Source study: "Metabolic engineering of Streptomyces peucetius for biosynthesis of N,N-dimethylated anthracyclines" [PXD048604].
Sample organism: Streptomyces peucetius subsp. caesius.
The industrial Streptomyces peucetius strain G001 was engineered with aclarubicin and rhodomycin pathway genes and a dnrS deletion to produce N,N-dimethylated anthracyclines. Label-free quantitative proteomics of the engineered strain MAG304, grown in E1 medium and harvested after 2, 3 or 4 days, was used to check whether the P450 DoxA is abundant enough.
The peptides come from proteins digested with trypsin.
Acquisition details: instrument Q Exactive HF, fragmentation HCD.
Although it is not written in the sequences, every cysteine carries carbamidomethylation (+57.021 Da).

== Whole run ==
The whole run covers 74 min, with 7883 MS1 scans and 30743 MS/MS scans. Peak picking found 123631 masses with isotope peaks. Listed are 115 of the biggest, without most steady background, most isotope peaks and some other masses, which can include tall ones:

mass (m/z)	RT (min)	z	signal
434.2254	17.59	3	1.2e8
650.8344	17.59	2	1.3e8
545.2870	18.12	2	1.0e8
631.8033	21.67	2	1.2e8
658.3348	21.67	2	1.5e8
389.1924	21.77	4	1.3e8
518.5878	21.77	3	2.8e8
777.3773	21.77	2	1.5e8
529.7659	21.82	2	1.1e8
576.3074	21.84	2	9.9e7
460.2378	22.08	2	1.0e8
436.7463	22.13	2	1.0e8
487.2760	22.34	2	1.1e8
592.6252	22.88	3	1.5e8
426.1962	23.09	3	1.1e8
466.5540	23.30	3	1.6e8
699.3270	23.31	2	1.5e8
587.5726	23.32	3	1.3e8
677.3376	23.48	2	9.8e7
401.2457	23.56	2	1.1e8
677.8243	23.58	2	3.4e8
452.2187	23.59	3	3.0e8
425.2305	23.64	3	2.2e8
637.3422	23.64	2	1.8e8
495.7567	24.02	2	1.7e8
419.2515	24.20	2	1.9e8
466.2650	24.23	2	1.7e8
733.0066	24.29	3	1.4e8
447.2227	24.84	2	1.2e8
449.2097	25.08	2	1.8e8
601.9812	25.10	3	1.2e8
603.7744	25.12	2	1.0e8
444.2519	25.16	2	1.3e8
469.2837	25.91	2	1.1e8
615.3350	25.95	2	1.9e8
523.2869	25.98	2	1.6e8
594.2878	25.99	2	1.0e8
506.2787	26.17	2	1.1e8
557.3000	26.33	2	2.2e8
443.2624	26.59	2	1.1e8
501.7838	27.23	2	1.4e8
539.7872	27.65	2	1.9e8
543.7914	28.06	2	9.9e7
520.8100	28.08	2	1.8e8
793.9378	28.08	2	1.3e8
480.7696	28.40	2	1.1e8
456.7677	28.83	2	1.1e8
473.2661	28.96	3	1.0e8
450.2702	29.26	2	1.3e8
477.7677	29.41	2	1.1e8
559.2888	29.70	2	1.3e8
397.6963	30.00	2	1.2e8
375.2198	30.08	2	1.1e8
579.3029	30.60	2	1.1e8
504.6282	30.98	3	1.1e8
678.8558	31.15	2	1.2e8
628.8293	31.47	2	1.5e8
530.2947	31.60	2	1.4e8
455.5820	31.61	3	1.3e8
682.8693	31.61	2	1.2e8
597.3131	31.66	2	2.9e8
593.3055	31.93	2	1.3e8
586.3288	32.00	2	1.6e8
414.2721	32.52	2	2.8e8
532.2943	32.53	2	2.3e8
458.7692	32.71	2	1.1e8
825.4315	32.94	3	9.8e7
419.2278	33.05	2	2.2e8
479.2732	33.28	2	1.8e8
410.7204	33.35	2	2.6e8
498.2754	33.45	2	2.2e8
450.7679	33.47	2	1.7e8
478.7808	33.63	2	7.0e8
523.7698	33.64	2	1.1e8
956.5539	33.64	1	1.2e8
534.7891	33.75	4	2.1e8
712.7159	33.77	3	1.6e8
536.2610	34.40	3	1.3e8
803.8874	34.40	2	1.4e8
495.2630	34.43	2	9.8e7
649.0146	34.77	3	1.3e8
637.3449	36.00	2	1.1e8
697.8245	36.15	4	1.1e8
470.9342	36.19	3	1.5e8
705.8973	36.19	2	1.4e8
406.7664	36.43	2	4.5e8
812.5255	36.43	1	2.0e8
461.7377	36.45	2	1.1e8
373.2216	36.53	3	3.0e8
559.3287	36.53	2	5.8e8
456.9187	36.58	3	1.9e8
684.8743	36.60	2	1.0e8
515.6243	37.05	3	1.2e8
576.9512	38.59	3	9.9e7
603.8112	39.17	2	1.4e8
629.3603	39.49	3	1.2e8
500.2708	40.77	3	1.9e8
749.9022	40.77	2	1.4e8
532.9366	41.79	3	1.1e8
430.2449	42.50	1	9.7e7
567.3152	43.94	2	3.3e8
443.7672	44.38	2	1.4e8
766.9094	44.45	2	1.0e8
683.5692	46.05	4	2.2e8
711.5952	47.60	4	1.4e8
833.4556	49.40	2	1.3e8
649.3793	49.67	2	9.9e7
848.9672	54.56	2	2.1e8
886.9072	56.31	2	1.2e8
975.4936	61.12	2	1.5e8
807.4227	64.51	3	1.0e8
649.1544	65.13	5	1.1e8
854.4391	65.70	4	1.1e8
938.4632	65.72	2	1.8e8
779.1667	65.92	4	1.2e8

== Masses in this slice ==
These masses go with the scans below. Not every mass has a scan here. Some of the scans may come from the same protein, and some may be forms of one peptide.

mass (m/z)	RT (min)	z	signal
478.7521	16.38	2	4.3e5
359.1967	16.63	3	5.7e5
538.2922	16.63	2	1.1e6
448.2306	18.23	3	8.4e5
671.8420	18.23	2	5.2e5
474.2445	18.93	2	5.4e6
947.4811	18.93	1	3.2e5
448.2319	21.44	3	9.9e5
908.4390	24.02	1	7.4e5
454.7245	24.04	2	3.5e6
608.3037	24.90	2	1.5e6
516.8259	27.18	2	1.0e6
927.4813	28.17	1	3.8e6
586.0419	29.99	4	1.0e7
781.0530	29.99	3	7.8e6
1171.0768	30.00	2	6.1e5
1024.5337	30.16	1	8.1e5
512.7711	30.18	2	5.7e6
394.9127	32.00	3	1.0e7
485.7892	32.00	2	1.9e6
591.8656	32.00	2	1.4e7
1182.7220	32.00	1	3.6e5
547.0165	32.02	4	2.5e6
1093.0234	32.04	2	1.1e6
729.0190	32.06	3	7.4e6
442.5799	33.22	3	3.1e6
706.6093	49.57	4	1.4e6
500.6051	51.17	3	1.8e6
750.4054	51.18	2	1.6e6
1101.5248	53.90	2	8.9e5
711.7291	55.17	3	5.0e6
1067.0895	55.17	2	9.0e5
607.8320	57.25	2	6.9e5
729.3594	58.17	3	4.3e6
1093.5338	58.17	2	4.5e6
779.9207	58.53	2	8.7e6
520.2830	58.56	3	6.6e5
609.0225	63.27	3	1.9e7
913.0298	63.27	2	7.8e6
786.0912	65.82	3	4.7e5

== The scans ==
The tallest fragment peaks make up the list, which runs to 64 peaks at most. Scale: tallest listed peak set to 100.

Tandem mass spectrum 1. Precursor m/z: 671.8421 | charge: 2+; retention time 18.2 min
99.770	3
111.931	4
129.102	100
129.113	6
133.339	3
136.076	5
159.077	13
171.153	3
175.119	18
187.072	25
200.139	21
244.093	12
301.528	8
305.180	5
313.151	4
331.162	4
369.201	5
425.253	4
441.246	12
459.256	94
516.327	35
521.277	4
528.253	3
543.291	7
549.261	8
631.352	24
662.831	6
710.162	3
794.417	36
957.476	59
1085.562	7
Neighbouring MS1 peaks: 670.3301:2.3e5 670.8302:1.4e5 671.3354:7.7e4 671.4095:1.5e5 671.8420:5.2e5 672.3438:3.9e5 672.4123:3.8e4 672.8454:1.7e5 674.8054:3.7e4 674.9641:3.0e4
Rank 1: DAAKYYN[Deamidated]NVKR (prob. 95%)
Peaks accounted for: 129.113 is imm R; 136.076 is imm Y; 159.077 is a2; 175.119 is y1; 187.072 is b2; 200.139 is internal AK; 516.327 is y4; 543.291 is y8 2+; 549.261 is b5; 631.352 is y5; 662.831 is precursor-H2O 2+; 794.417 is y6; 957.476 is y7; 1085.562 is y8

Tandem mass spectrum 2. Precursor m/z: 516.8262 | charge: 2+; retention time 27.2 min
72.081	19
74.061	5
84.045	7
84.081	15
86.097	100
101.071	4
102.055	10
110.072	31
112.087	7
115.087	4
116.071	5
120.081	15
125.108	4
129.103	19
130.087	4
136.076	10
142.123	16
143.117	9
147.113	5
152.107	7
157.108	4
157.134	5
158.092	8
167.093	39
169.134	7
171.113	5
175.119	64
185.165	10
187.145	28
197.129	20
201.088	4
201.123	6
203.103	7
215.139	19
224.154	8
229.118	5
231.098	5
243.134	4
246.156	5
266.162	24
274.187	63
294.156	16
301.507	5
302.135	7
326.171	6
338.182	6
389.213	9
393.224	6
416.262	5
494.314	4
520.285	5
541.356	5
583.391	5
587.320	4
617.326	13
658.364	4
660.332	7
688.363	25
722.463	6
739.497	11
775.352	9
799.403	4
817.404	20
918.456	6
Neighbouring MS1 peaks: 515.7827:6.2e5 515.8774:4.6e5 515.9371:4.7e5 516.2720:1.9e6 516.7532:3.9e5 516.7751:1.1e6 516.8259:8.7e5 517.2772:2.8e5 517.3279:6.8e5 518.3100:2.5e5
Rank 1: unidentified

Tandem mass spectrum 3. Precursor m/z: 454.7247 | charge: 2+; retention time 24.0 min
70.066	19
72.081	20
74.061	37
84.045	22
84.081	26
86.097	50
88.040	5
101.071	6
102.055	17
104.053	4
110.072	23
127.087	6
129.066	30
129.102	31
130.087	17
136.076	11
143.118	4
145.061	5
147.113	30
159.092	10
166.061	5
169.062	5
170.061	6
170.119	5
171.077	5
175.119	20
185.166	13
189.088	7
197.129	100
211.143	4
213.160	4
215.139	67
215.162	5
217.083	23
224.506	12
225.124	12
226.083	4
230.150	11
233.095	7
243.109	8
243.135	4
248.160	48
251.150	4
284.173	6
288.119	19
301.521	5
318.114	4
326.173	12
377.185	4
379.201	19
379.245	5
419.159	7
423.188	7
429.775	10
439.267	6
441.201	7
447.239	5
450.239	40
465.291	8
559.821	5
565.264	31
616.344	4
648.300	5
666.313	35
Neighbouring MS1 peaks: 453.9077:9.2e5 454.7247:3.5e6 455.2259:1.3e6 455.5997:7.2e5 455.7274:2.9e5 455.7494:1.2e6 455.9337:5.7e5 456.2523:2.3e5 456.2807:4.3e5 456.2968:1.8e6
Rank 1: EITDAMTK (prob. 99%)
Peaks accounted for: 74.061 is imm T; 84.045 is imm E-H2O; 84.081 is imm K-NH3; 86.097 is imm L/I; 88.040 is imm D; 102.055 is a1; 104.053 is imm M; 129.102 is y1-H2O; 130.087 is y1-NH3; 147.113 is y1; 189.088 is internal TD-CO; 215.139 is a2; 217.083 is internal TD; 225.124 is b2-H2O; 230.150 is y2-H2O; 233.095 is internal MT; 243.135 is b2; 248.160 is y2; 288.119 is internal TDA; 318.114 is internal DAM; 326.173 is b3-H2O; 379.201 is y3; 419.159 is internal TDAM; 441.201 is b4-H2O; 450.239 is y4; 565.264 is y5; 648.300 is y6-H2O; 666.313 is y6

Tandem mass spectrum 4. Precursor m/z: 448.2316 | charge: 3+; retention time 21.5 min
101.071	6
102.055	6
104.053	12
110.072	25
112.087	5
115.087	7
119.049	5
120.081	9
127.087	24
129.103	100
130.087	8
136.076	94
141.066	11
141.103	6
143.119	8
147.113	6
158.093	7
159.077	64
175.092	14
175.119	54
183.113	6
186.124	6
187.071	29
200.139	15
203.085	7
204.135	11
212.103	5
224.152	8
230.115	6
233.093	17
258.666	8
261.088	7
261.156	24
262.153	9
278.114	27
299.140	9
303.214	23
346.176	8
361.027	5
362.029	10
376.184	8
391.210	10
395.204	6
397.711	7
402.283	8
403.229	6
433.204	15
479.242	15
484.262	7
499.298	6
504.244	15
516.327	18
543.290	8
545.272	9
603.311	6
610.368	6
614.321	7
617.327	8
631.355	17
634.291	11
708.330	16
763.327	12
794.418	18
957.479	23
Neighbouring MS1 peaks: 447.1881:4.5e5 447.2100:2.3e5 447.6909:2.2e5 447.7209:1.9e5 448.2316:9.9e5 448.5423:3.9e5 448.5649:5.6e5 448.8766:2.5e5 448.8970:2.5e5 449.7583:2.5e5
The same neutral mass as scan 1, in a different charge state, but 3 min later. Shared peaks include scan 1's b2, y1, y4, y5, y6, y7 and y8 2+.
Rank 1: DAAKYYN[Deamidated]NVKR (prob. 99%)
Peaks accounted for: 112.087 is imm R-NH3; 136.076 is imm Y; 158.093 is y1-NH3; 159.077 is a2; 175.119 is y1; 187.071 is b2; 200.139 is internal AK; 230.115 is a3; 258.666 is y4 2+; 303.214 is y2; 397.711 is y6 2+; 402.283 is y3; 479.242 is y7 2+; 499.298 is y4-NH3; 516.327 is y4; 543.290 is y8 2+; 614.321 is y10 2+; 631.355 is y5; 794.418 is y6; 957.479 is y7

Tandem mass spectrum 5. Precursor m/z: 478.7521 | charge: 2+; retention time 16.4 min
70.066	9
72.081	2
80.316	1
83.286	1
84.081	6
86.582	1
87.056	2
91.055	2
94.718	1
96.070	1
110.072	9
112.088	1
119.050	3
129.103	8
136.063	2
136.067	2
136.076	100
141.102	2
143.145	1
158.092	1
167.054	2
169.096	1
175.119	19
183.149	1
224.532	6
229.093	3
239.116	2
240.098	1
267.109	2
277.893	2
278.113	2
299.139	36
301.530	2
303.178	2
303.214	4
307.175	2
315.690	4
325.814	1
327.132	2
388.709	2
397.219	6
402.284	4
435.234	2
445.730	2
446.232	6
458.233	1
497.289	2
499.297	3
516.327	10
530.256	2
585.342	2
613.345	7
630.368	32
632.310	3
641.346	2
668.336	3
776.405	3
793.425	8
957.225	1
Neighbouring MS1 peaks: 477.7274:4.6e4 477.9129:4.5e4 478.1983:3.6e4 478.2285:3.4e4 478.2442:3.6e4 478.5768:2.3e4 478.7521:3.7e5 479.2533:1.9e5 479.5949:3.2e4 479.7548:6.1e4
Compared with scan 4, the neutral mass is about 386.18 Da lighter. Recurring here: scan 4's y1, y2, y3 and y4.
Rank 1: YYNNVKR (prob. 99%)
Peaks accounted for: 72.081 is imm V; 84.081 is imm K-NH3; 87.056 is imm N; 112.088 is imm R-NH3; 136.076 is imm Y; 158.092 is y1-NH3; 175.119 is y1; 229.093 is internal NN; 278.113 is internal YN; 299.139 is a2; 303.214 is y2; 307.175 is y5-NH3 2+; 315.690 is y5 2+; 327.132 is b2; 388.709 is y6-NH3 2+; 397.219 is y6 2+; 402.284 is y3; 499.297 is y4-NH3; 516.327 is y4; 613.345 is y5-NH3; 630.368 is y5; 776.405 is y6-NH3; 793.425 is y6

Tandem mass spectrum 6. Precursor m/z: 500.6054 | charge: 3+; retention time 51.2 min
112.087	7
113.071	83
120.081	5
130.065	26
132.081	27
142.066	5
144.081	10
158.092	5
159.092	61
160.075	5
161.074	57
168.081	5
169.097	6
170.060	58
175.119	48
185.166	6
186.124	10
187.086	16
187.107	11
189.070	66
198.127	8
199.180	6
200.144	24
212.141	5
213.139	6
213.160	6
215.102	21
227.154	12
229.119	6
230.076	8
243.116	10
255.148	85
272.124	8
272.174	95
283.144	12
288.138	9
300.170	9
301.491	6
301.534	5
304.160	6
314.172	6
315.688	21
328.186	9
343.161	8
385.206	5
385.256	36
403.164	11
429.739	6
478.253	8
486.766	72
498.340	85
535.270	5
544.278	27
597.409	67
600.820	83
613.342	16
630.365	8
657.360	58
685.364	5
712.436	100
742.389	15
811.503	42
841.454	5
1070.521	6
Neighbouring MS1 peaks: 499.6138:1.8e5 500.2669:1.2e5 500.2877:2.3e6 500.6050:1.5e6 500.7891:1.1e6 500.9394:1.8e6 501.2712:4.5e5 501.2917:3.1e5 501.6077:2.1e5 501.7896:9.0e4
Rank 1: WLLDNVEGLRER (prob. 99%)
Peaks accounted for: 112.087 is imm R-NH3; 158.092 is y1-NH3; 159.092 is imm W; 175.119 is y1; 272.174 is a2; 300.170 is b2; 304.160 is y2; 315.688 is y5 2+; 343.161 is internal LDN; 385.256 is a3; 429.739 is y7 2+; 478.253 is y8-NH3 2+; 486.766 is y8 2+; 535.270 is y9-H2O 2+; 544.278 is y9 2+; 600.820 is y10 2+; 613.342 is y5-NH3; 630.365 is y5; 657.360 is y11 2+; 742.389 is y6-NH3; 841.454 is y7-NH3; 1070.521 is y9-NH3

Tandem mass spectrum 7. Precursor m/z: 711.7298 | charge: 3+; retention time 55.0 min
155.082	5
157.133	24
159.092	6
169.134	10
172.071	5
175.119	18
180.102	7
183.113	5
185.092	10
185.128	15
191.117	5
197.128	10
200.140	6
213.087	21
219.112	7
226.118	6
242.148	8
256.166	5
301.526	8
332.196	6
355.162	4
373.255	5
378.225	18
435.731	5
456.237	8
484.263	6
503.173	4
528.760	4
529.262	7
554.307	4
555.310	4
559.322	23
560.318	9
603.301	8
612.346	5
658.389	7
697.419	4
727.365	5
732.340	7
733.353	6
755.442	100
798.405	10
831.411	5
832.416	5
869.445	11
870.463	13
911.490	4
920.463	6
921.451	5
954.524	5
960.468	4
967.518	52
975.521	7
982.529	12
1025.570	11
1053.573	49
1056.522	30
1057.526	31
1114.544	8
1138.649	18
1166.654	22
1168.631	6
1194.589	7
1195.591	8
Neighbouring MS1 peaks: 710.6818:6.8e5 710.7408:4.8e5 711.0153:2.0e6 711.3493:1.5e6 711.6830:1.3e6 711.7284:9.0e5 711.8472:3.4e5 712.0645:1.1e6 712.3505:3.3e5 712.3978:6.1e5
Rank 1: AIAADVRDVAALPDPVGEVVR (prob. 99%)
Peaks accounted for: 157.133 is a2; 169.134 is internal PV-CO; 175.119 is y1; 185.092 is internal PD-CO; 185.128 is b2; 197.128 is internal PV; 213.087 is internal PD; 242.148 is internal VAA; 256.166 is b3; 373.255 is y3; 378.225 is y7 2+; 435.731 is y8 2+; 484.263 is y9 2+; 559.322 is y5; 658.389 is y6; 755.442 is y7; 870.463 is y8; 911.490 is b9; 967.518 is y9; 982.529 is b10; 1025.570 is a11; 1053.573 is b11; 1138.649 is a12; 1166.654 is b12

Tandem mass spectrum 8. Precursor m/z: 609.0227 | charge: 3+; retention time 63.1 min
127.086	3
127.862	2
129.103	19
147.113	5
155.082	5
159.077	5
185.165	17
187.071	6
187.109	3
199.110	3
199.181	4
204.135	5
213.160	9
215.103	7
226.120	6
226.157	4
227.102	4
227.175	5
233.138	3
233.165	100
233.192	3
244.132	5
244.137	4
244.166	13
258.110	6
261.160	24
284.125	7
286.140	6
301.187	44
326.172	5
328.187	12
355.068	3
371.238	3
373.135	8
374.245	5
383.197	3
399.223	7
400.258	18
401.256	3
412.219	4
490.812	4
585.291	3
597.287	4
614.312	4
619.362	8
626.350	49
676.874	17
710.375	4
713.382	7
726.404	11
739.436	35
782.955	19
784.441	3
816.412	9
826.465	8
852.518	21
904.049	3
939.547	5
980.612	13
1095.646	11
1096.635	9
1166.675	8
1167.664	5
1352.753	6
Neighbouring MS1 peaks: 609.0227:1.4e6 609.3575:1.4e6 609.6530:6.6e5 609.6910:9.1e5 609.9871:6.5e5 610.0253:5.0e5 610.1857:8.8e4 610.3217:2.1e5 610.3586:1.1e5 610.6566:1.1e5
Rank 1: FILVDAADKILPEVGPK (prob. 99%)
Peaks accounted for: 127.086 is internal GP-CO; 129.103 is y1-H2O; 147.113 is y1; 155.082 is internal GP; 159.077 is internal DA-CO; 185.165 is internal LV-CO; 187.071 is internal DA; 187.109 is internal VD-CO; 199.181 is internal IL-CO; 213.160 is internal LV; 215.103 is internal VD; 226.157 is y2-H2O; 227.102 is internal PE; 227.175 is internal IL; 233.165 is a2; 244.166 is y2; 258.110 is internal DAA; 261.160 is b2; 286.140 is internal VDA; 301.187 is y3; 326.172 is internal PEV; 328.187 is internal LVD; 373.135 is internal DAAD; 374.245 is b3; 399.223 is internal LVDA; 400.258 is y4; 490.812 is y9 2+; 619.362 is y12 2+; 626.350 is y6; 676.874 is y13 2+; 726.404 is y14 2+; 739.436 is y7; 782.955 is y15 2+; 852.518 is y8; 980.612 is y9; 1095.646 is y10; 1166.675 is y11; 1352.753 is y13

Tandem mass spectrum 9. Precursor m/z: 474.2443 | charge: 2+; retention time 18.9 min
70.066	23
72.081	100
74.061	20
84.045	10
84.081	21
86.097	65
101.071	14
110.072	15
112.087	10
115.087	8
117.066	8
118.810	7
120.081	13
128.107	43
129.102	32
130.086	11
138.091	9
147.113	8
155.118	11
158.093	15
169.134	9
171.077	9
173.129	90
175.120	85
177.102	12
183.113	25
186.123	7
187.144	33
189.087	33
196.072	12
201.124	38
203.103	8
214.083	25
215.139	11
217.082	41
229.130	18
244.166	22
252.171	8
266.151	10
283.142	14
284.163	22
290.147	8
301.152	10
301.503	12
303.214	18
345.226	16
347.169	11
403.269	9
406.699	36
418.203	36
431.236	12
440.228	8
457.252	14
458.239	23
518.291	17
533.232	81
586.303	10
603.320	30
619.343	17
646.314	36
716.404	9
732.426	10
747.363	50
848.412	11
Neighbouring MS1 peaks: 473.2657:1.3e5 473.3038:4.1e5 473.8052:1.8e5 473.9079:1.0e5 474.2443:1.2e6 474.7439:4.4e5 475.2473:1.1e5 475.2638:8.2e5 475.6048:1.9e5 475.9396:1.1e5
Rank 1: VTTIDQDR (prob. 99%)
Peaks accounted for: 72.081 is imm V; 74.061 is imm T; 84.045 is imm Q-NH3; 86.097 is imm L/I; 101.071 is imm Q; 112.087 is imm R-NH3; 158.093 is y1-NH3; 173.129 is a2; 175.120 is y1; 183.113 is b2-H2O; 187.144 is internal TI-CO; 201.124 is b2; 203.103 is internal TT; 215.139 is internal TI; 284.163 is b3-H2O; 290.147 is y2; 418.203 is y3; 533.232 is y4; 646.314 is y5; 747.363 is y6; 848.412 is y7

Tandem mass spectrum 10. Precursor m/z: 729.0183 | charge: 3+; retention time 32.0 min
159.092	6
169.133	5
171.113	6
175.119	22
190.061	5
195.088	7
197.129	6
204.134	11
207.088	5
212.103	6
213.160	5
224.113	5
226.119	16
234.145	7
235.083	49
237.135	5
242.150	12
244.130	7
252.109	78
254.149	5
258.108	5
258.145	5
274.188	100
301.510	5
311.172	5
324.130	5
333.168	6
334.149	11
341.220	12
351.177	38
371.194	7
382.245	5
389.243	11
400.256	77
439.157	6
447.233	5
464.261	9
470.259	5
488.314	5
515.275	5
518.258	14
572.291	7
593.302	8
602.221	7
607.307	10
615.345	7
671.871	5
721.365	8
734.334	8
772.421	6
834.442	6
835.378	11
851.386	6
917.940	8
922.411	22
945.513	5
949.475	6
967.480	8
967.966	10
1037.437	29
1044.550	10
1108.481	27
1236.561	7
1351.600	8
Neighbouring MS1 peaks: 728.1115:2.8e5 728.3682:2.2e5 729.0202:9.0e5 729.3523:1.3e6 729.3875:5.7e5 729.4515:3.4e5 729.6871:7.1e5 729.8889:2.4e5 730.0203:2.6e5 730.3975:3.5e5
Rank 1: NHVLEQLDKADSTTDEDVR (prob. 99%)
Peaks accounted for: 175.119 is y1; 213.160 is internal VL; 224.113 is a2; 235.083 is b2-NH3; 237.135 is internal HV; 242.150 is internal QL; 244.130 is internal DK; 252.109 is b2; 258.108 is internal EQ; 274.188 is y2; 333.168 is b3-H2O; 334.149 is b3-NH3; 351.177 is b3; 371.194 is internal LEQ; 447.233 is b4-NH3; 464.261 is b4; 470.259 is internal VLEQ; 518.258 is y4; 593.302 is b5; 721.365 is b6; 734.334 is y6; 834.442 is b7; 835.378 is y7; 917.940 is y16 2+; 922.411 is y8; 949.475 is b8; 967.480 is y17 2+; 1037.437 is y9; 1108.481 is y10; 1236.561 is y11; 1351.600 is y12

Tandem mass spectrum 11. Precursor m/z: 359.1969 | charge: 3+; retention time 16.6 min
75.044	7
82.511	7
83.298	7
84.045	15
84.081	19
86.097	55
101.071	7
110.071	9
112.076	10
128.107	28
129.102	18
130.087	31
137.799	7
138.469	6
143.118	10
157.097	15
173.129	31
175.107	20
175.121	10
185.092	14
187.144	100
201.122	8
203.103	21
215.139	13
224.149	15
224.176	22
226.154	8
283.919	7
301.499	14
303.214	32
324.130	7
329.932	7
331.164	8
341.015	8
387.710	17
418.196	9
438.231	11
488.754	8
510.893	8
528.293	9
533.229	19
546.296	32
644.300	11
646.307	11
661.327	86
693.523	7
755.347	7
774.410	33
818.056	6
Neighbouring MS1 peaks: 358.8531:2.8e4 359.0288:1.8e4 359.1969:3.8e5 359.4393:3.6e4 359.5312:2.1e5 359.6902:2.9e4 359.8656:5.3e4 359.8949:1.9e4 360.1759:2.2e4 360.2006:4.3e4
Relative to scan 9, this peptide measures about 128.09 Da heavier. Shared peaks include that scan's b2. Shifted by that mass: that scan's y1 to 303.214 (y2 here), y3 to 546.296 (y4 here), y4 to 661.327 (y5 here), y5 to 774.410 (y6 here).
Rank 1: VTTIDQDRK (prob. 99%)
Peaks accounted for: 84.045 is imm Q-NH3; 84.081 is imm K-NH3; 86.097 is imm L/I; 101.071 is imm Q; 129.102 is y1-H2O; 130.087 is y1-NH3; 173.129 is a2; 175.107 is internal TT-CO; 185.092 is internal TT-H2O; 187.144 is internal TI-CO; 201.122 is b2; 203.103 is internal TT; 215.139 is internal TI; 303.214 is y2; 331.164 is y5 2+; 387.710 is y6 2+; 438.231 is y7 2+; 488.754 is y8 2+; 528.293 is y4-H2O; 546.296 is y4; 644.300 is y5-NH3; 661.327 is y5; 755.347 is b7-H2O; 774.410 is y6

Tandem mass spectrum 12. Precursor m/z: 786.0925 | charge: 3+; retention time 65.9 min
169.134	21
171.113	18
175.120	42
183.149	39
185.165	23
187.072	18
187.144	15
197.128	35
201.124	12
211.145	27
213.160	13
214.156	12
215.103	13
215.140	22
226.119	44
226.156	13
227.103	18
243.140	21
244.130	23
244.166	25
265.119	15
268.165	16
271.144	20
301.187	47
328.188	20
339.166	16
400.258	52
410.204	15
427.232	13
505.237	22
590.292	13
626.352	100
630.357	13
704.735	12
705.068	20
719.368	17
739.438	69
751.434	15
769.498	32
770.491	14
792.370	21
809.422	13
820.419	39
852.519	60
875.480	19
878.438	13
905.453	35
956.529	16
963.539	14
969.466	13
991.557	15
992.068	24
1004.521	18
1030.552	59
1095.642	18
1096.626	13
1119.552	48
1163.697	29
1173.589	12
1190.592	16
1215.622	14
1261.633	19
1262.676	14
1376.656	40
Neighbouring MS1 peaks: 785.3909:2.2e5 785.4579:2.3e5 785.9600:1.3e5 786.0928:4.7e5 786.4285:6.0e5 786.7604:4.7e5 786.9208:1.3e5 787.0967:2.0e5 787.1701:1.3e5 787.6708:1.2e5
Against scan 8, this peptide measures about 531.21 Da heavier. Recurring here: that scan's y2, y3, y4, y6, y7, y8 and y10. Shifted by that mass: scan 8's b2 to 792.370 (b6 here), b3 to 905.453 (b7 here).
Rank 1: EDMRFILVDAADKILPEVGPK (prob. 99%)
Peaks accounted for: 226.156 is y2-H2O; 244.166 is y2; 301.187 is y3; 328.188 is internal LVD; 400.258 is y4; 626.352 is y6; 704.735 is y19 3+; 705.068 is y19 3+ isotope; 739.438 is y7; 792.370 is b6; 809.422 is b14 2+; 852.519 is y8; 905.453 is b7; 1004.521 is b8; 1095.642 is y10; 1119.552 is b9; 1190.592 is b10; 1261.633 is b11; 1376.656 is b12

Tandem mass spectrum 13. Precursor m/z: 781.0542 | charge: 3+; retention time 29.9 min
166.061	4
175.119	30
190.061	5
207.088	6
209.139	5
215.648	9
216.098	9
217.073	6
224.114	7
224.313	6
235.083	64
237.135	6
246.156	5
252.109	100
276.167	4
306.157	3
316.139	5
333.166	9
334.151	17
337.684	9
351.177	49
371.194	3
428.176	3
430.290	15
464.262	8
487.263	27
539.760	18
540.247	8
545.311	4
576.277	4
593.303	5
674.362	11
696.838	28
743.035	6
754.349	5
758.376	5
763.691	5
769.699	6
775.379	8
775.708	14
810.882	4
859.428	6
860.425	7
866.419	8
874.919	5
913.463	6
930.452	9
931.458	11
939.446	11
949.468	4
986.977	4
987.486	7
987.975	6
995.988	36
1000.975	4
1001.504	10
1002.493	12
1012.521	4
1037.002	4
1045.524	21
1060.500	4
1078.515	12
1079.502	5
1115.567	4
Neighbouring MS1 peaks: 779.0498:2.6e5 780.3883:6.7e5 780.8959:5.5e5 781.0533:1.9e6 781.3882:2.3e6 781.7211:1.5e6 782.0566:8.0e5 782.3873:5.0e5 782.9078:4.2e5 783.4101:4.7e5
Against scan 10, this peptide measures about 156.11 Da heavier. Recurring here: that scan's b2, b3, b4, b5, b8 and y1. Moved by the same mass, divided by the ion's charge: scan 10's y2 to 430.290 (y3 here), y4 to 674.362 (y5 here), y8 to 1078.515 (y9 here), y16 2+ to 995.988 (y17 2+ here), y17 2+ to 1045.524 (y18 2+ here).
Rank 1: NHVLEQLDKADSTTDEDVRR (prob. 99%)
Peaks accounted for: 175.119 is y1; 209.139 is internal HV-CO; 215.648 is y3 2+; 224.114 is a2; 235.083 is b2-NH3; 237.135 is internal HV; 252.109 is b2; 333.166 is b3-H2O; 334.151 is b3-NH3; 337.684 is y5 2+; 351.177 is b3; 371.194 is internal LEQ; 430.290 is y3; 464.262 is b4; 539.760 is y9 2+; 545.311 is y4; 576.277 is b5-NH3; 593.303 is b5; 674.362 is y5; 696.838 is y12 2+; 743.035 is y19 3+; 754.349 is y13 2+; 775.379 is precursor-NH3 3+; 775.708 is precursor-NH3 3+ isotope; 866.419 is y15-NH3 2+; 874.919 is y15 2+; 931.458 is b8-H2O; 939.446 is y16 2+; 949.468 is b8; 986.977 is y17-H2O 2+; 987.486 is y17-NH3 2+; 995.988 is y17 2+; 1037.002 is y18-NH3 2+; 1045.524 is y18 2+; 1060.500 is y9-H2O; 1078.515 is y9

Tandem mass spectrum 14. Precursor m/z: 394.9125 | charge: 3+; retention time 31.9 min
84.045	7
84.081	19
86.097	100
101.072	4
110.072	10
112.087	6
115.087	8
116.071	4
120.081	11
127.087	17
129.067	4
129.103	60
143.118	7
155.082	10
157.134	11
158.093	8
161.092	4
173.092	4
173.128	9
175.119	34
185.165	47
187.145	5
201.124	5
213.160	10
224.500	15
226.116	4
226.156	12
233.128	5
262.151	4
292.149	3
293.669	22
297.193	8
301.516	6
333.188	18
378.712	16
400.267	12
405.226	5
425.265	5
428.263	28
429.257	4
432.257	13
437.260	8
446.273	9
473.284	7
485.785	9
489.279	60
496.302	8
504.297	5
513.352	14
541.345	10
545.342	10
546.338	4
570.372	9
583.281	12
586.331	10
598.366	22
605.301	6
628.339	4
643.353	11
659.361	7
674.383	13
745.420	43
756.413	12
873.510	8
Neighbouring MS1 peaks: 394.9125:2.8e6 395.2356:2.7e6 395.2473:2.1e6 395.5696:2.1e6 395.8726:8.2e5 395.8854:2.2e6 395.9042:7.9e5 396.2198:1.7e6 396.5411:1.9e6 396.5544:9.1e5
Rank 1: VLPKAEVLTGR (prob. 99%)
Peaks accounted for: 84.045 is imm E-H2O; 84.081 is imm K-NH3; 86.097 is imm L/I; 112.087 is imm R-NH3; 158.093 is y1-NH3; 175.119 is y1; 185.165 is a2; 213.160 is b2; 226.156 is internal PK; 297.193 is internal PKA; 333.188 is y3; 428.263 is y4-H2O; 437.260 is y8 2+; 446.273 is y4; 485.785 is y9 2+; 496.302 is b10-NH3 2+; 545.342 is y5; 674.383 is y6; 745.420 is y7; 873.510 is y8
Apparently also in the isolation window: RLSALGPGGLSR (3+, m/z 395.24): 262.151 is y2; 432.257 is y4; 489.279 is y5; 541.345 is b5; 586.331 is y6; 598.366 is b6; 643.353 is y7

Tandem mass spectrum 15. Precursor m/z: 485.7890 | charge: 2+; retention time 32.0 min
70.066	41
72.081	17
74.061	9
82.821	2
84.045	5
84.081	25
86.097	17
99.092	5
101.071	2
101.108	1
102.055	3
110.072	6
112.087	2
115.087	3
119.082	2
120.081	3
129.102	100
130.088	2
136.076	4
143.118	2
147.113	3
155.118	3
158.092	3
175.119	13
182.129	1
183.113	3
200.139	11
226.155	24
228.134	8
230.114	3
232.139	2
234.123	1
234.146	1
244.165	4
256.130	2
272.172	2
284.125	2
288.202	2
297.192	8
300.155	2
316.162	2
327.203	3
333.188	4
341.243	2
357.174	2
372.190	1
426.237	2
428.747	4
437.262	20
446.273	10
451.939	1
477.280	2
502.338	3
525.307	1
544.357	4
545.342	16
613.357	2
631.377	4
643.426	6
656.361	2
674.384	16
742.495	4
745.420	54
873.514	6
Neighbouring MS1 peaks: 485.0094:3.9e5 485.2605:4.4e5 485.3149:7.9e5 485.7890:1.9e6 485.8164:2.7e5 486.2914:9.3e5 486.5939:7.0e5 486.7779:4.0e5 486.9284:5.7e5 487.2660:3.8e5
Relative to scan 14, this peptide measures about 212.15 Da lighter. The two peak together, so the shorter may have broken off the longer in the ion source. Shared peaks include scan 14's y1, y3, y4, y5, y6, y7, y8 and y8 2+.
Rank 1: PKAEVLTGR (prob. 99%)
Peaks accounted for: 70.066 is imm P; 72.081 is imm V; 74.061 is imm T; 84.045 is imm E-H2O; 84.081 is imm K-NH3; 86.097 is imm L/I; 101.108 is imm K; 102.055 is imm E; 112.087 is imm R-NH3; 158.092 is y1-NH3; 175.119 is y1; 200.139 is internal KA; 226.155 is b2; 232.139 is y2; 297.192 is b3; 300.155 is internal AEV; 316.162 is y3-NH3; 333.188 is y3; 426.237 is b4; 428.747 is y8-NH3 2+; 437.262 is y8 2+; 446.273 is y4; 525.307 is b5; 545.342 is y5; 674.384 is y6; 745.420 is y7; 873.514 is y8

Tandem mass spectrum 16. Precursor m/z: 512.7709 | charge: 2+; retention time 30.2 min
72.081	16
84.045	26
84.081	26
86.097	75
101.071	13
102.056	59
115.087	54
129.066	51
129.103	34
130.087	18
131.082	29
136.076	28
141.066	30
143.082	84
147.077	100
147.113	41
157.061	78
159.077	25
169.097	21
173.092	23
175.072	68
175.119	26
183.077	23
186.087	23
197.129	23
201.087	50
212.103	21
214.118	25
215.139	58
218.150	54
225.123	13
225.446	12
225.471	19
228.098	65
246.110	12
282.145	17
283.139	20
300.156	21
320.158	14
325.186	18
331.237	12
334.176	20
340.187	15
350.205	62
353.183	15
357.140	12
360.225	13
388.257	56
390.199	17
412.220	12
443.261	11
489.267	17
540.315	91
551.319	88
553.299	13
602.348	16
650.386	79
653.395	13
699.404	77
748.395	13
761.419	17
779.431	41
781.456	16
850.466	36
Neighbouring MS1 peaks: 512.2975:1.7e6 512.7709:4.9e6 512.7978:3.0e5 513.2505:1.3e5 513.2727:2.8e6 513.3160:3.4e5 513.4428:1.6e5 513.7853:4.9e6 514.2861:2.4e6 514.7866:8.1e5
Rank 1: SSAEVYGLAK (prob. 99%)
Peaks accounted for: 72.081 is imm V; 84.045 is imm E-H2O; 84.081 is imm K-NH3; 86.097 is imm L/I; 102.056 is imm E; 129.103 is y1-H2O; 130.087 is y1-NH3; 131.082 is internal SA-CO; 136.076 is imm Y; 141.066 is internal SA-H2O; 147.077 is a2; 147.113 is y1; 157.061 is b2-H2O; 159.077 is internal SA; 173.092 is internal AE-CO; 175.072 is b2; 183.077 is internal AE-H2O; 201.087 is internal AE; 218.150 is y2; 228.098 is b3-H2O; 246.110 is b3; 320.158 is internal VYG; 331.237 is y3; 334.176 is internal YGL; 357.140 is b4-H2O; 388.257 is y4; 551.319 is y5; 650.386 is y6; 761.419 is y7-H2O; 779.431 is y7; 850.466 is y8
Apparently also in the isolation window: EIGALPPQAK (2+, m/z 512.30): 300.156 is b3; 443.261 is y4; 540.315 is y5; 653.395 is y6; 781.456 is y8

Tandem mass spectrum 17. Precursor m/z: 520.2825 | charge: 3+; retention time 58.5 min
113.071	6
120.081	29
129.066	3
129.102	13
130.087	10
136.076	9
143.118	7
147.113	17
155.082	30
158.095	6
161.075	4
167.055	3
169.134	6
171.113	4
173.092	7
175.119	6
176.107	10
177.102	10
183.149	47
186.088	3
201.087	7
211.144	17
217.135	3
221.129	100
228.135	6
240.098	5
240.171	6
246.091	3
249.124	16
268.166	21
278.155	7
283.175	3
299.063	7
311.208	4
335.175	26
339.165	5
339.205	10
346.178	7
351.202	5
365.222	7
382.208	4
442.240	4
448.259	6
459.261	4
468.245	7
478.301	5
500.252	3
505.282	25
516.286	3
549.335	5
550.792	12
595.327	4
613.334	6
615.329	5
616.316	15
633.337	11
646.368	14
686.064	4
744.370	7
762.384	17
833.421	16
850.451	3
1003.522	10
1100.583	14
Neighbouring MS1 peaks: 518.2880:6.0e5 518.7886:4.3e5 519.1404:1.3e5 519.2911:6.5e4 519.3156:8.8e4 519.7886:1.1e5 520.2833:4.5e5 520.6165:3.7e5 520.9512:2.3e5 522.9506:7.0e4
Rank 1: TFPIPGLAEQGIGMK (prob. 99%)
Peaks accounted for: 120.081 is imm F; 129.102 is y1-H2O; 130.087 is y1-NH3; 143.118 is internal GL-CO; 147.113 is y1; 155.082 is internal PG; 171.113 is internal GL; 173.092 is internal AE-CO; 183.149 is internal PI-CO; 186.088 is internal QG; 201.087 is internal AE; 211.144 is internal PI; 221.129 is a2; 228.135 is internal GIG; 249.124 is b2; 268.166 is internal IPG; 278.155 is y2; 335.175 is y3; 339.205 is internal PGLA; 346.178 is b3; 448.259 is y4; 459.261 is b4; 468.245 is internal PGLAE; 478.301 is internal PIPGL; 505.282 is y5; 550.792 is y11 2+; 595.327 is b6-H2O; 613.334 is b6; 616.316 is y6-NH3; 633.337 is y6; 744.370 is y7-H2O; 762.384 is y7; 833.421 is y8; 1003.522 is y10; 1100.583 is y11

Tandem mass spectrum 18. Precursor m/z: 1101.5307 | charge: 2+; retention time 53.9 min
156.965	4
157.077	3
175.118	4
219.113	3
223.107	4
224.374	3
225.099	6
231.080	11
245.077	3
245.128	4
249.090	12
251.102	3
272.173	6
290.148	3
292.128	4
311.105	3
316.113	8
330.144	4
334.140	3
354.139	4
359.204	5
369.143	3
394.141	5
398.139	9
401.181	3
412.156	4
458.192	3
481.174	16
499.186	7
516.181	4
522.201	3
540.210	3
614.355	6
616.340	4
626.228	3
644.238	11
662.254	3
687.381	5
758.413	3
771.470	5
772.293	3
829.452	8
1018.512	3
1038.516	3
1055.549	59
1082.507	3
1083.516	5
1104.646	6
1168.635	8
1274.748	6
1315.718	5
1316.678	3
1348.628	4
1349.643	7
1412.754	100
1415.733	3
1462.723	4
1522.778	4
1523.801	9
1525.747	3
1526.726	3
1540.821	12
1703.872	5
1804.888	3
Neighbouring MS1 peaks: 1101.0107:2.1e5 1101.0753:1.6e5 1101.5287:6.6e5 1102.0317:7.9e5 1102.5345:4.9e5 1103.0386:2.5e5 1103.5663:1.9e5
Rank 1: SYM[Oxidation]TYQPFLPEAAAGSISPR (prob. 99%)
Peaks accounted for: 175.118 is y1; 223.107 is a2; 231.080 is internal M[Oxidation]T-H2O; 245.128 is internal PF; 249.090 is internal M[Oxidation]T; 251.102 is b2; 272.173 is y2; 292.128 is internal YQ; 311.105 is internal YM[Oxidation]; 334.140 is b3-CH4SO; 359.204 is y3; 394.141 is internal YM[Oxidation]T-H2O; 398.139 is b3; 412.156 is internal YM[Oxidation]T; 481.174 is b4-H2O; 499.186 is b4; 540.210 is internal M[Oxidation]TYQ; 616.340 is y6; 644.238 is b5-H2O; 662.254 is b5; 687.381 is y7; 758.413 is y8; 772.293 is b6-H2O; 829.452 is y9; 1038.516 is y11-NH3; 1055.549 is y11; 1083.516 is b9-CH4SO; 1168.635 is y12; 1315.718 is y13; 1412.754 is y14; 1522.778 is y15-H2O; 1523.801 is y15-NH3; 1540.821 is y15; 1703.872 is y16

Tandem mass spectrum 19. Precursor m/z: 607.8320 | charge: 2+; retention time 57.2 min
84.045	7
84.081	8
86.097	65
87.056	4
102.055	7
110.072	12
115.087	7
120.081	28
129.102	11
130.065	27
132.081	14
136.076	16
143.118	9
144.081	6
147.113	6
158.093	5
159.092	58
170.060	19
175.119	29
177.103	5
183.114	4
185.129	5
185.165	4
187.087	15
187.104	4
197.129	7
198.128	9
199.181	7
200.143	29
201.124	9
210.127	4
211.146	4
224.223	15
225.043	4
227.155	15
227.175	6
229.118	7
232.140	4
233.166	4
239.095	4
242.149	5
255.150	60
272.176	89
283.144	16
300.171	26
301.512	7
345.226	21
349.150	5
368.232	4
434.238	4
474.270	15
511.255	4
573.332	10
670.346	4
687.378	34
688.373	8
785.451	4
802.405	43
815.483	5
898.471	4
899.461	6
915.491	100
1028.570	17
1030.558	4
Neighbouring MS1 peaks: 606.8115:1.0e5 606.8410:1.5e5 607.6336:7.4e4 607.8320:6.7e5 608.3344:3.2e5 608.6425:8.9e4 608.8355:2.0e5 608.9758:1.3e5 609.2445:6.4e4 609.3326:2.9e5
Relative to scan 6, this peptide measures about 285.14 Da lighter. The peaks in common include that scan's b2 and y1. Moved by the same mass: scan 6's y5 to 345.226 (y3 here).
Rank 1: WLLDNVEGLR (prob. 99%)
Peaks accounted for: 84.045 is imm E-H2O; 86.097 is imm L/I; 87.056 is imm N; 102.055 is imm E; 158.093 is y1-NH3; 159.092 is imm W; 175.119 is y1; 199.181 is internal LL-CO; 201.124 is internal LD-CO; 227.175 is internal LL; 229.118 is internal LD; 272.176 is a2; 300.171 is b2; 345.226 is y3; 474.270 is y4; 573.332 is y5; 670.346 is y6-NH3; 687.378 is y6; 802.405 is y7; 898.471 is y8-NH3; 915.491 is y8; 1028.570 is y9

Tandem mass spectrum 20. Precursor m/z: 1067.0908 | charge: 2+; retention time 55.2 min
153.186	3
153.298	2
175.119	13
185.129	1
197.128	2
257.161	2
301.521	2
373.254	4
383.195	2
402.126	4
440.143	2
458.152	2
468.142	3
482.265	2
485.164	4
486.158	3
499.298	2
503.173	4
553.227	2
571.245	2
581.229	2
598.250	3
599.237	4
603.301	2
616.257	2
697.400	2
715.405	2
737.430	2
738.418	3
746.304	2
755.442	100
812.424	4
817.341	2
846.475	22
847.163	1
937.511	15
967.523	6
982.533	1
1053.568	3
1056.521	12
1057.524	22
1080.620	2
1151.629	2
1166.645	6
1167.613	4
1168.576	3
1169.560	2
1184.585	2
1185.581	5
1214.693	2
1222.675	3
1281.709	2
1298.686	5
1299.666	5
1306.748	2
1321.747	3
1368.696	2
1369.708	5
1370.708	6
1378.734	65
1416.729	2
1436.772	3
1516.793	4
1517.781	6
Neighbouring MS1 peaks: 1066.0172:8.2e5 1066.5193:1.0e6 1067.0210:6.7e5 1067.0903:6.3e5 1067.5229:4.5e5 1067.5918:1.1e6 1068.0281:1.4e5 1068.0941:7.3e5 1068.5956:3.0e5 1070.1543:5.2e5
The same neutral mass as scan 7, in a different charge state and at about the same time. Shared peaks include that scan's b2, b10, b11, b12, y1, y3, y7 and y9.
Rank 1: AIAADVRDVAALPDPVGEVVR (prob. 99%)
Peaks accounted for: 175.119 is y1; 185.129 is b2; 197.128 is internal PV; 257.161 is y2-NH3; 373.254 is y3; 383.195 is internal PVGE; 697.400 is b7; 737.430 is y7-H2O; 738.418 is y7-NH3; 755.442 is y7; 812.424 is b8; 846.475 is y16 2+; 967.523 is y9; 982.533 is b10; 1053.568 is b11; 1151.629 is y11; 1166.645 is b12; 1222.675 is y12; 1321.747 is y13; 1378.734 is b14; 1436.772 is y14

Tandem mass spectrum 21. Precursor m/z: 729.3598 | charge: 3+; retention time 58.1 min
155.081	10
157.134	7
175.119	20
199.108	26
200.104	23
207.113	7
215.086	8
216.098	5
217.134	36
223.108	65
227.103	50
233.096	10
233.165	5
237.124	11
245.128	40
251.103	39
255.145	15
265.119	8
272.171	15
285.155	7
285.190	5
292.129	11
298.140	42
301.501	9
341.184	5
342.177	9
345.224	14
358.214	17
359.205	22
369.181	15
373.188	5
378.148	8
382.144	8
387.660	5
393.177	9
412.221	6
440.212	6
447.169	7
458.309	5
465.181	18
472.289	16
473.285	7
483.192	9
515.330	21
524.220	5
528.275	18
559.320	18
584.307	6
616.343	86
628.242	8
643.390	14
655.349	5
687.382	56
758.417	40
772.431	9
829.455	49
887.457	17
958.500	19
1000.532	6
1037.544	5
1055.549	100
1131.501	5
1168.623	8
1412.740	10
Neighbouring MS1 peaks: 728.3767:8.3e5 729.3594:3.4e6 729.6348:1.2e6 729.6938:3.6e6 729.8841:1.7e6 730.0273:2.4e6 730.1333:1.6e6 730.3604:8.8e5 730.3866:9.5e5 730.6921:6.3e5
Compared with scan 18, the neutral mass is about 15.99 Da lighter. Recurring here: scan 18's y2, y3, y6, y7, y8, y9, y11 and y12. Shifted by that mass: scan 18's b3 to 382.144, b4 to 483.192.
Rank 1: SYMTYQPFLPEAAAGSISPR (prob. 99%)
Peaks accounted for: 175.119 is y1; 199.108 is internal PE-CO; 200.104 is internal AAG; 216.098 is internal AGS; 217.134 is internal PF-CO; 223.108 is a2; 227.103 is internal PE; 233.096 is b2-H2O; 237.124 is internal TY-CO; 245.128 is internal PF; 251.103 is b2; 255.145 is y2-NH3; 265.119 is internal TY; 272.171 is y2; 292.129 is internal YQ; 298.140 is internal PEA; 342.177 is y3-NH3; 358.214 is internal PFL; 359.205 is y3; 373.188 is internal QPF; 382.144 is b3; 393.177 is internal TYQ; 440.212 is internal PEAAA; 465.181 is b4-H2O; 472.289 is y4; 483.192 is b4; 524.220 is internal MTYQ; 528.275 is y11 2+; 559.320 is y5; 584.307 is internal PFLPE; 616.343 is y6; 628.242 is b5-H2O; 655.349 is internal PFLPEA; 687.382 is y7; 758.417 is y8; 829.455 is y9; 958.500 is y10; 1037.544 is y11-H2O; 1055.549 is y11; 1168.623 is y12

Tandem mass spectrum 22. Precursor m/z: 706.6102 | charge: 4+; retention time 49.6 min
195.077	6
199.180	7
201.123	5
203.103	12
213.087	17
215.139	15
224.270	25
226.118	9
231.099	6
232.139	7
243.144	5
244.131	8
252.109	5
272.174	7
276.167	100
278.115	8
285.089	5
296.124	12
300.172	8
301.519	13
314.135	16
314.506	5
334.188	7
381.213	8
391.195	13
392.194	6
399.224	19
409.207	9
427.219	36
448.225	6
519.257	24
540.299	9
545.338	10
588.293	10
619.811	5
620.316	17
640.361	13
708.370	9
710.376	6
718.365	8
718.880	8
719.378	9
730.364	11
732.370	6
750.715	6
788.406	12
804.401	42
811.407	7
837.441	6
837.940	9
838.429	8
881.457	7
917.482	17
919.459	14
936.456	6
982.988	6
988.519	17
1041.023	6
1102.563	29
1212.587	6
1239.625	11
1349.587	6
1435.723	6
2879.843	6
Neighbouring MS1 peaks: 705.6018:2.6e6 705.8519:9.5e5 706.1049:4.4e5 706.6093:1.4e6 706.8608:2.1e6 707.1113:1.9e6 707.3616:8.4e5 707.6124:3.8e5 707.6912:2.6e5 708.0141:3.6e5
Rank 1: ETTLLWDKNTGEPVHNAIVWQDTR (prob. 70%); ETTLLWDKNTGEPVHNALVWQDTR (prob. 25%)
Peaks accounted for under the best match: 203.103 is a2; 213.087 is b2-H2O; 215.139 is internal TL; 231.099 is b2; 243.144 is internal KN; 244.131 is internal DK; 252.109 is internal HN; 272.174 is internal LW-CO; 276.167 is y2; 300.172 is internal LW; 314.135 is b3-H2O; 334.188 is internal PVH; 391.195 is y3; 427.219 is b4-H2O; 519.257 is y4; 540.299 is b5-H2O; 620.316 is y10 2+; 718.365 is y12 2+; 804.401 is y6; 811.407 is y14 2+; 917.482 is y7; 982.988 is y17 2+; 988.519 is y8; 1102.563 is y9; 1239.625 is y10; 1435.723 is y12

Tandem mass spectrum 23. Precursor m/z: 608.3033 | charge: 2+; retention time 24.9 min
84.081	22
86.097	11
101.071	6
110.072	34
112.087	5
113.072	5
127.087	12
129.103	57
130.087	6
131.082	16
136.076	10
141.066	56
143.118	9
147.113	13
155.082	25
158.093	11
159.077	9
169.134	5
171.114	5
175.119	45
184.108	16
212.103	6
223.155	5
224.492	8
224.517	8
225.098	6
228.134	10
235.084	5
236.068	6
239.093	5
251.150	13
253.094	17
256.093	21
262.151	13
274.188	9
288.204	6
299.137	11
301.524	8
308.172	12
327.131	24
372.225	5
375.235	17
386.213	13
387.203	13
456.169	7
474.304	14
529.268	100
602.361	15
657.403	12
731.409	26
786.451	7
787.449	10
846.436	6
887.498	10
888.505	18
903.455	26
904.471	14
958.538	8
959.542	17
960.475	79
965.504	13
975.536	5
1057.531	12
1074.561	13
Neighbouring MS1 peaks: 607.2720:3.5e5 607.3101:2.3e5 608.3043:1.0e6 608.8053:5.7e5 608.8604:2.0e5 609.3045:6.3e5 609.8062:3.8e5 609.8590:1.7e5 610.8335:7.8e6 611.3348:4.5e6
Rank 1: SAPGGDEQVLSR (prob. 99%)
Peaks accounted for: 86.097 is imm L/I; 101.071 is imm Q; 112.087 is imm R-NH3; 127.087 is internal PG-CO; 131.082 is a2; 141.066 is b2-H2O; 155.082 is internal PG; 158.093 is y1-NH3; 159.077 is b2; 175.119 is y1; 212.103 is internal PGG; 228.134 is a3; 262.151 is y2; 327.131 is internal PGGD; 375.235 is y3; 474.304 is y4; 529.268 is y10 2+; 602.361 is y5; 731.409 is y6; 846.436 is y7; 903.455 is y8; 960.475 is y9; 1057.531 is y10

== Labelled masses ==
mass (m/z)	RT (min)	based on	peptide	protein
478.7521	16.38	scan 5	YYNNVKR	NAD(P)/FAD-dependent oxidoreductase (A0ABY6I8F8)
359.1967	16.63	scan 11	VTTIDQDRK	NAD(P)/FAD-dependent oxidoreductase (A0ABY6I8F8)
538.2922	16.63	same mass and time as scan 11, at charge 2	VTTIDQDRK	NAD(P)/FAD-dependent oxidoreductase (A0ABY6I8F8)
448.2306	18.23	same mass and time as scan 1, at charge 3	DAAKYYN[Deamidated]NVKR	NAD(P)/FAD-dependent oxidoreductase (A0ABY6I8F8)
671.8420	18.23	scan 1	DAAKYYN[Deamidated]NVKR	NAD(P)/FAD-dependent oxidoreductase (A0ABY6I8F8)
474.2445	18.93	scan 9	VTTIDQDR	NAD(P)/FAD-dependent oxidoreductase (A0ABY6I8F8)
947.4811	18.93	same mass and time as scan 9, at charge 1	VTTIDQDR	NAD(P)/FAD-dependent oxidoreductase (A0ABY6I8F8)
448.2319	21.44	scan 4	DAAKYYN[Deamidated]NVKR	NAD(P)/FAD-dependent oxidoreductase (A0ABY6I8F8)
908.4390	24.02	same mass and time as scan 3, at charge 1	EITDAMTK	glpK
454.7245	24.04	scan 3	EITDAMTK	glpK
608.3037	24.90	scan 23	SAPGGDEQVLSR	-
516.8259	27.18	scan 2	unassigned	-
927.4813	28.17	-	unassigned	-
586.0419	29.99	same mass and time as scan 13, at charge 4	NHVLEQLDKADSTTDEDVRR	NAD(P)/FAD-dependent oxidoreductase (A0ABY6I8F8)
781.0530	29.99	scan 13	NHVLEQLDKADSTTDEDVRR	NAD(P)/FAD-dependent oxidoreductase (A0ABY6I8F8)
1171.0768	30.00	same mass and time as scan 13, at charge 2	NHVLEQLDKADSTTDEDVRR	NAD(P)/FAD-dependent oxidoreductase (A0ABY6I8F8)
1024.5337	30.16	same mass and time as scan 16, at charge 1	SSAEVYGLAK	glpK
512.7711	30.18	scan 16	SSAEVYGLAK	glpK
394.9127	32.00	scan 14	VLPKAEVLTGR	NAD(P)/FAD-dependent oxidoreductase (A0ABY6I8F8)
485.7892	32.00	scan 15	PKAEVLTGR	NAD(P)/FAD-dependent oxidoreductase (A0ABY6I8F8)
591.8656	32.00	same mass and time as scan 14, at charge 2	VLPKAEVLTGR	NAD(P)/FAD-dependent oxidoreductase (A0ABY6I8F8)
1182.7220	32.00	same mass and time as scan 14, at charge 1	VLPKAEVLTGR	NAD(P)/FAD-dependent oxidoreductase (A0ABY6I8F8)
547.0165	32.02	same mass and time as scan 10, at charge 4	NHVLEQLDKADSTTDEDVR	NAD(P)/FAD-dependent oxidoreductase (A0ABY6I8F8)
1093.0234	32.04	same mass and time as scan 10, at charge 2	NHVLEQLDKADSTTDEDVR	NAD(P)/FAD-dependent oxidoreductase (A0ABY6I8F8)
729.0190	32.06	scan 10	NHVLEQLDKADSTTDEDVR	NAD(P)/FAD-dependent oxidoreductase (A0ABY6I8F8)
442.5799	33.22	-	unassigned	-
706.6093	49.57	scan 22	ETTLLWDKNTGEPVHNAIVWQDTR (I or L uncertain)	glpK
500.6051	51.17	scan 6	WLLDNVEGLRER	glpK
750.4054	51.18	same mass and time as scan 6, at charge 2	WLLDNVEGLRER	glpK
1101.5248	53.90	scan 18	SYM[Oxidation]TYQPFLPEAAAGSISPR	NAD(P)/FAD-dependent oxidoreductase (A0ABY6I8F8)
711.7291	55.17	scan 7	AIAADVRDVAALPDPVGEVVR	-
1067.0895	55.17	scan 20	AIAADVRDVAALPDPVGEVVR	-
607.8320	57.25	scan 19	WLLDNVEGLR	glpK
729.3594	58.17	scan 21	SYMTYQPFLPEAAAGSISPR	NAD(P)/FAD-dependent oxidoreductase (A0ABY6I8F8)
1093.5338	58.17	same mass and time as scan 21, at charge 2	SYMTYQPFLPEAAAGSISPR	NAD(P)/FAD-dependent oxidoreductase (A0ABY6I8F8)
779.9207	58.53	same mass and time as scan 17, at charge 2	TFPIPGLAEQGIGMK	NAD(P)/FAD-dependent oxidoreductase (A0ABY6I8F8)
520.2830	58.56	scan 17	TFPIPGLAEQGIGMK	NAD(P)/FAD-dependent oxidoreductase (A0ABY6I8F8)
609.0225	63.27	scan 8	FILVDAADKILPEVGPK	NAD(P)/FAD-dependent oxidoreductase (A0ABY6I8F8)
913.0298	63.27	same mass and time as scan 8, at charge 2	FILVDAADKILPEVGPK	NAD(P)/FAD-dependent oxidoreductase (A0ABY6I8F8)
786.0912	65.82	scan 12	EDMRFILVDAADKILPEVGPK	NAD(P)/FAD-dependent oxidoreductase (A0ABY6I8F8)

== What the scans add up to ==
- Scans 1, 4, 5, 8, 9, 10, 11, 12, 13, 14, 15, 17, 18 and 21: 12 peptides of NAD(P)/FAD-dependent oxidoreductase (OGH68_14210, A0ABY6I8F8). These scans cover residues 43-62, 71-90, 119-133, 143-162 and 189-220 of its 459 residues.
- Scans 3, 6, 16, 19 and 22: 5 peptides of Glycerol kinase (glpK, A0ABY6I5T2). These scans cover residues 89-112, 148-159, 227-236 and 397-404 of its 508 residues.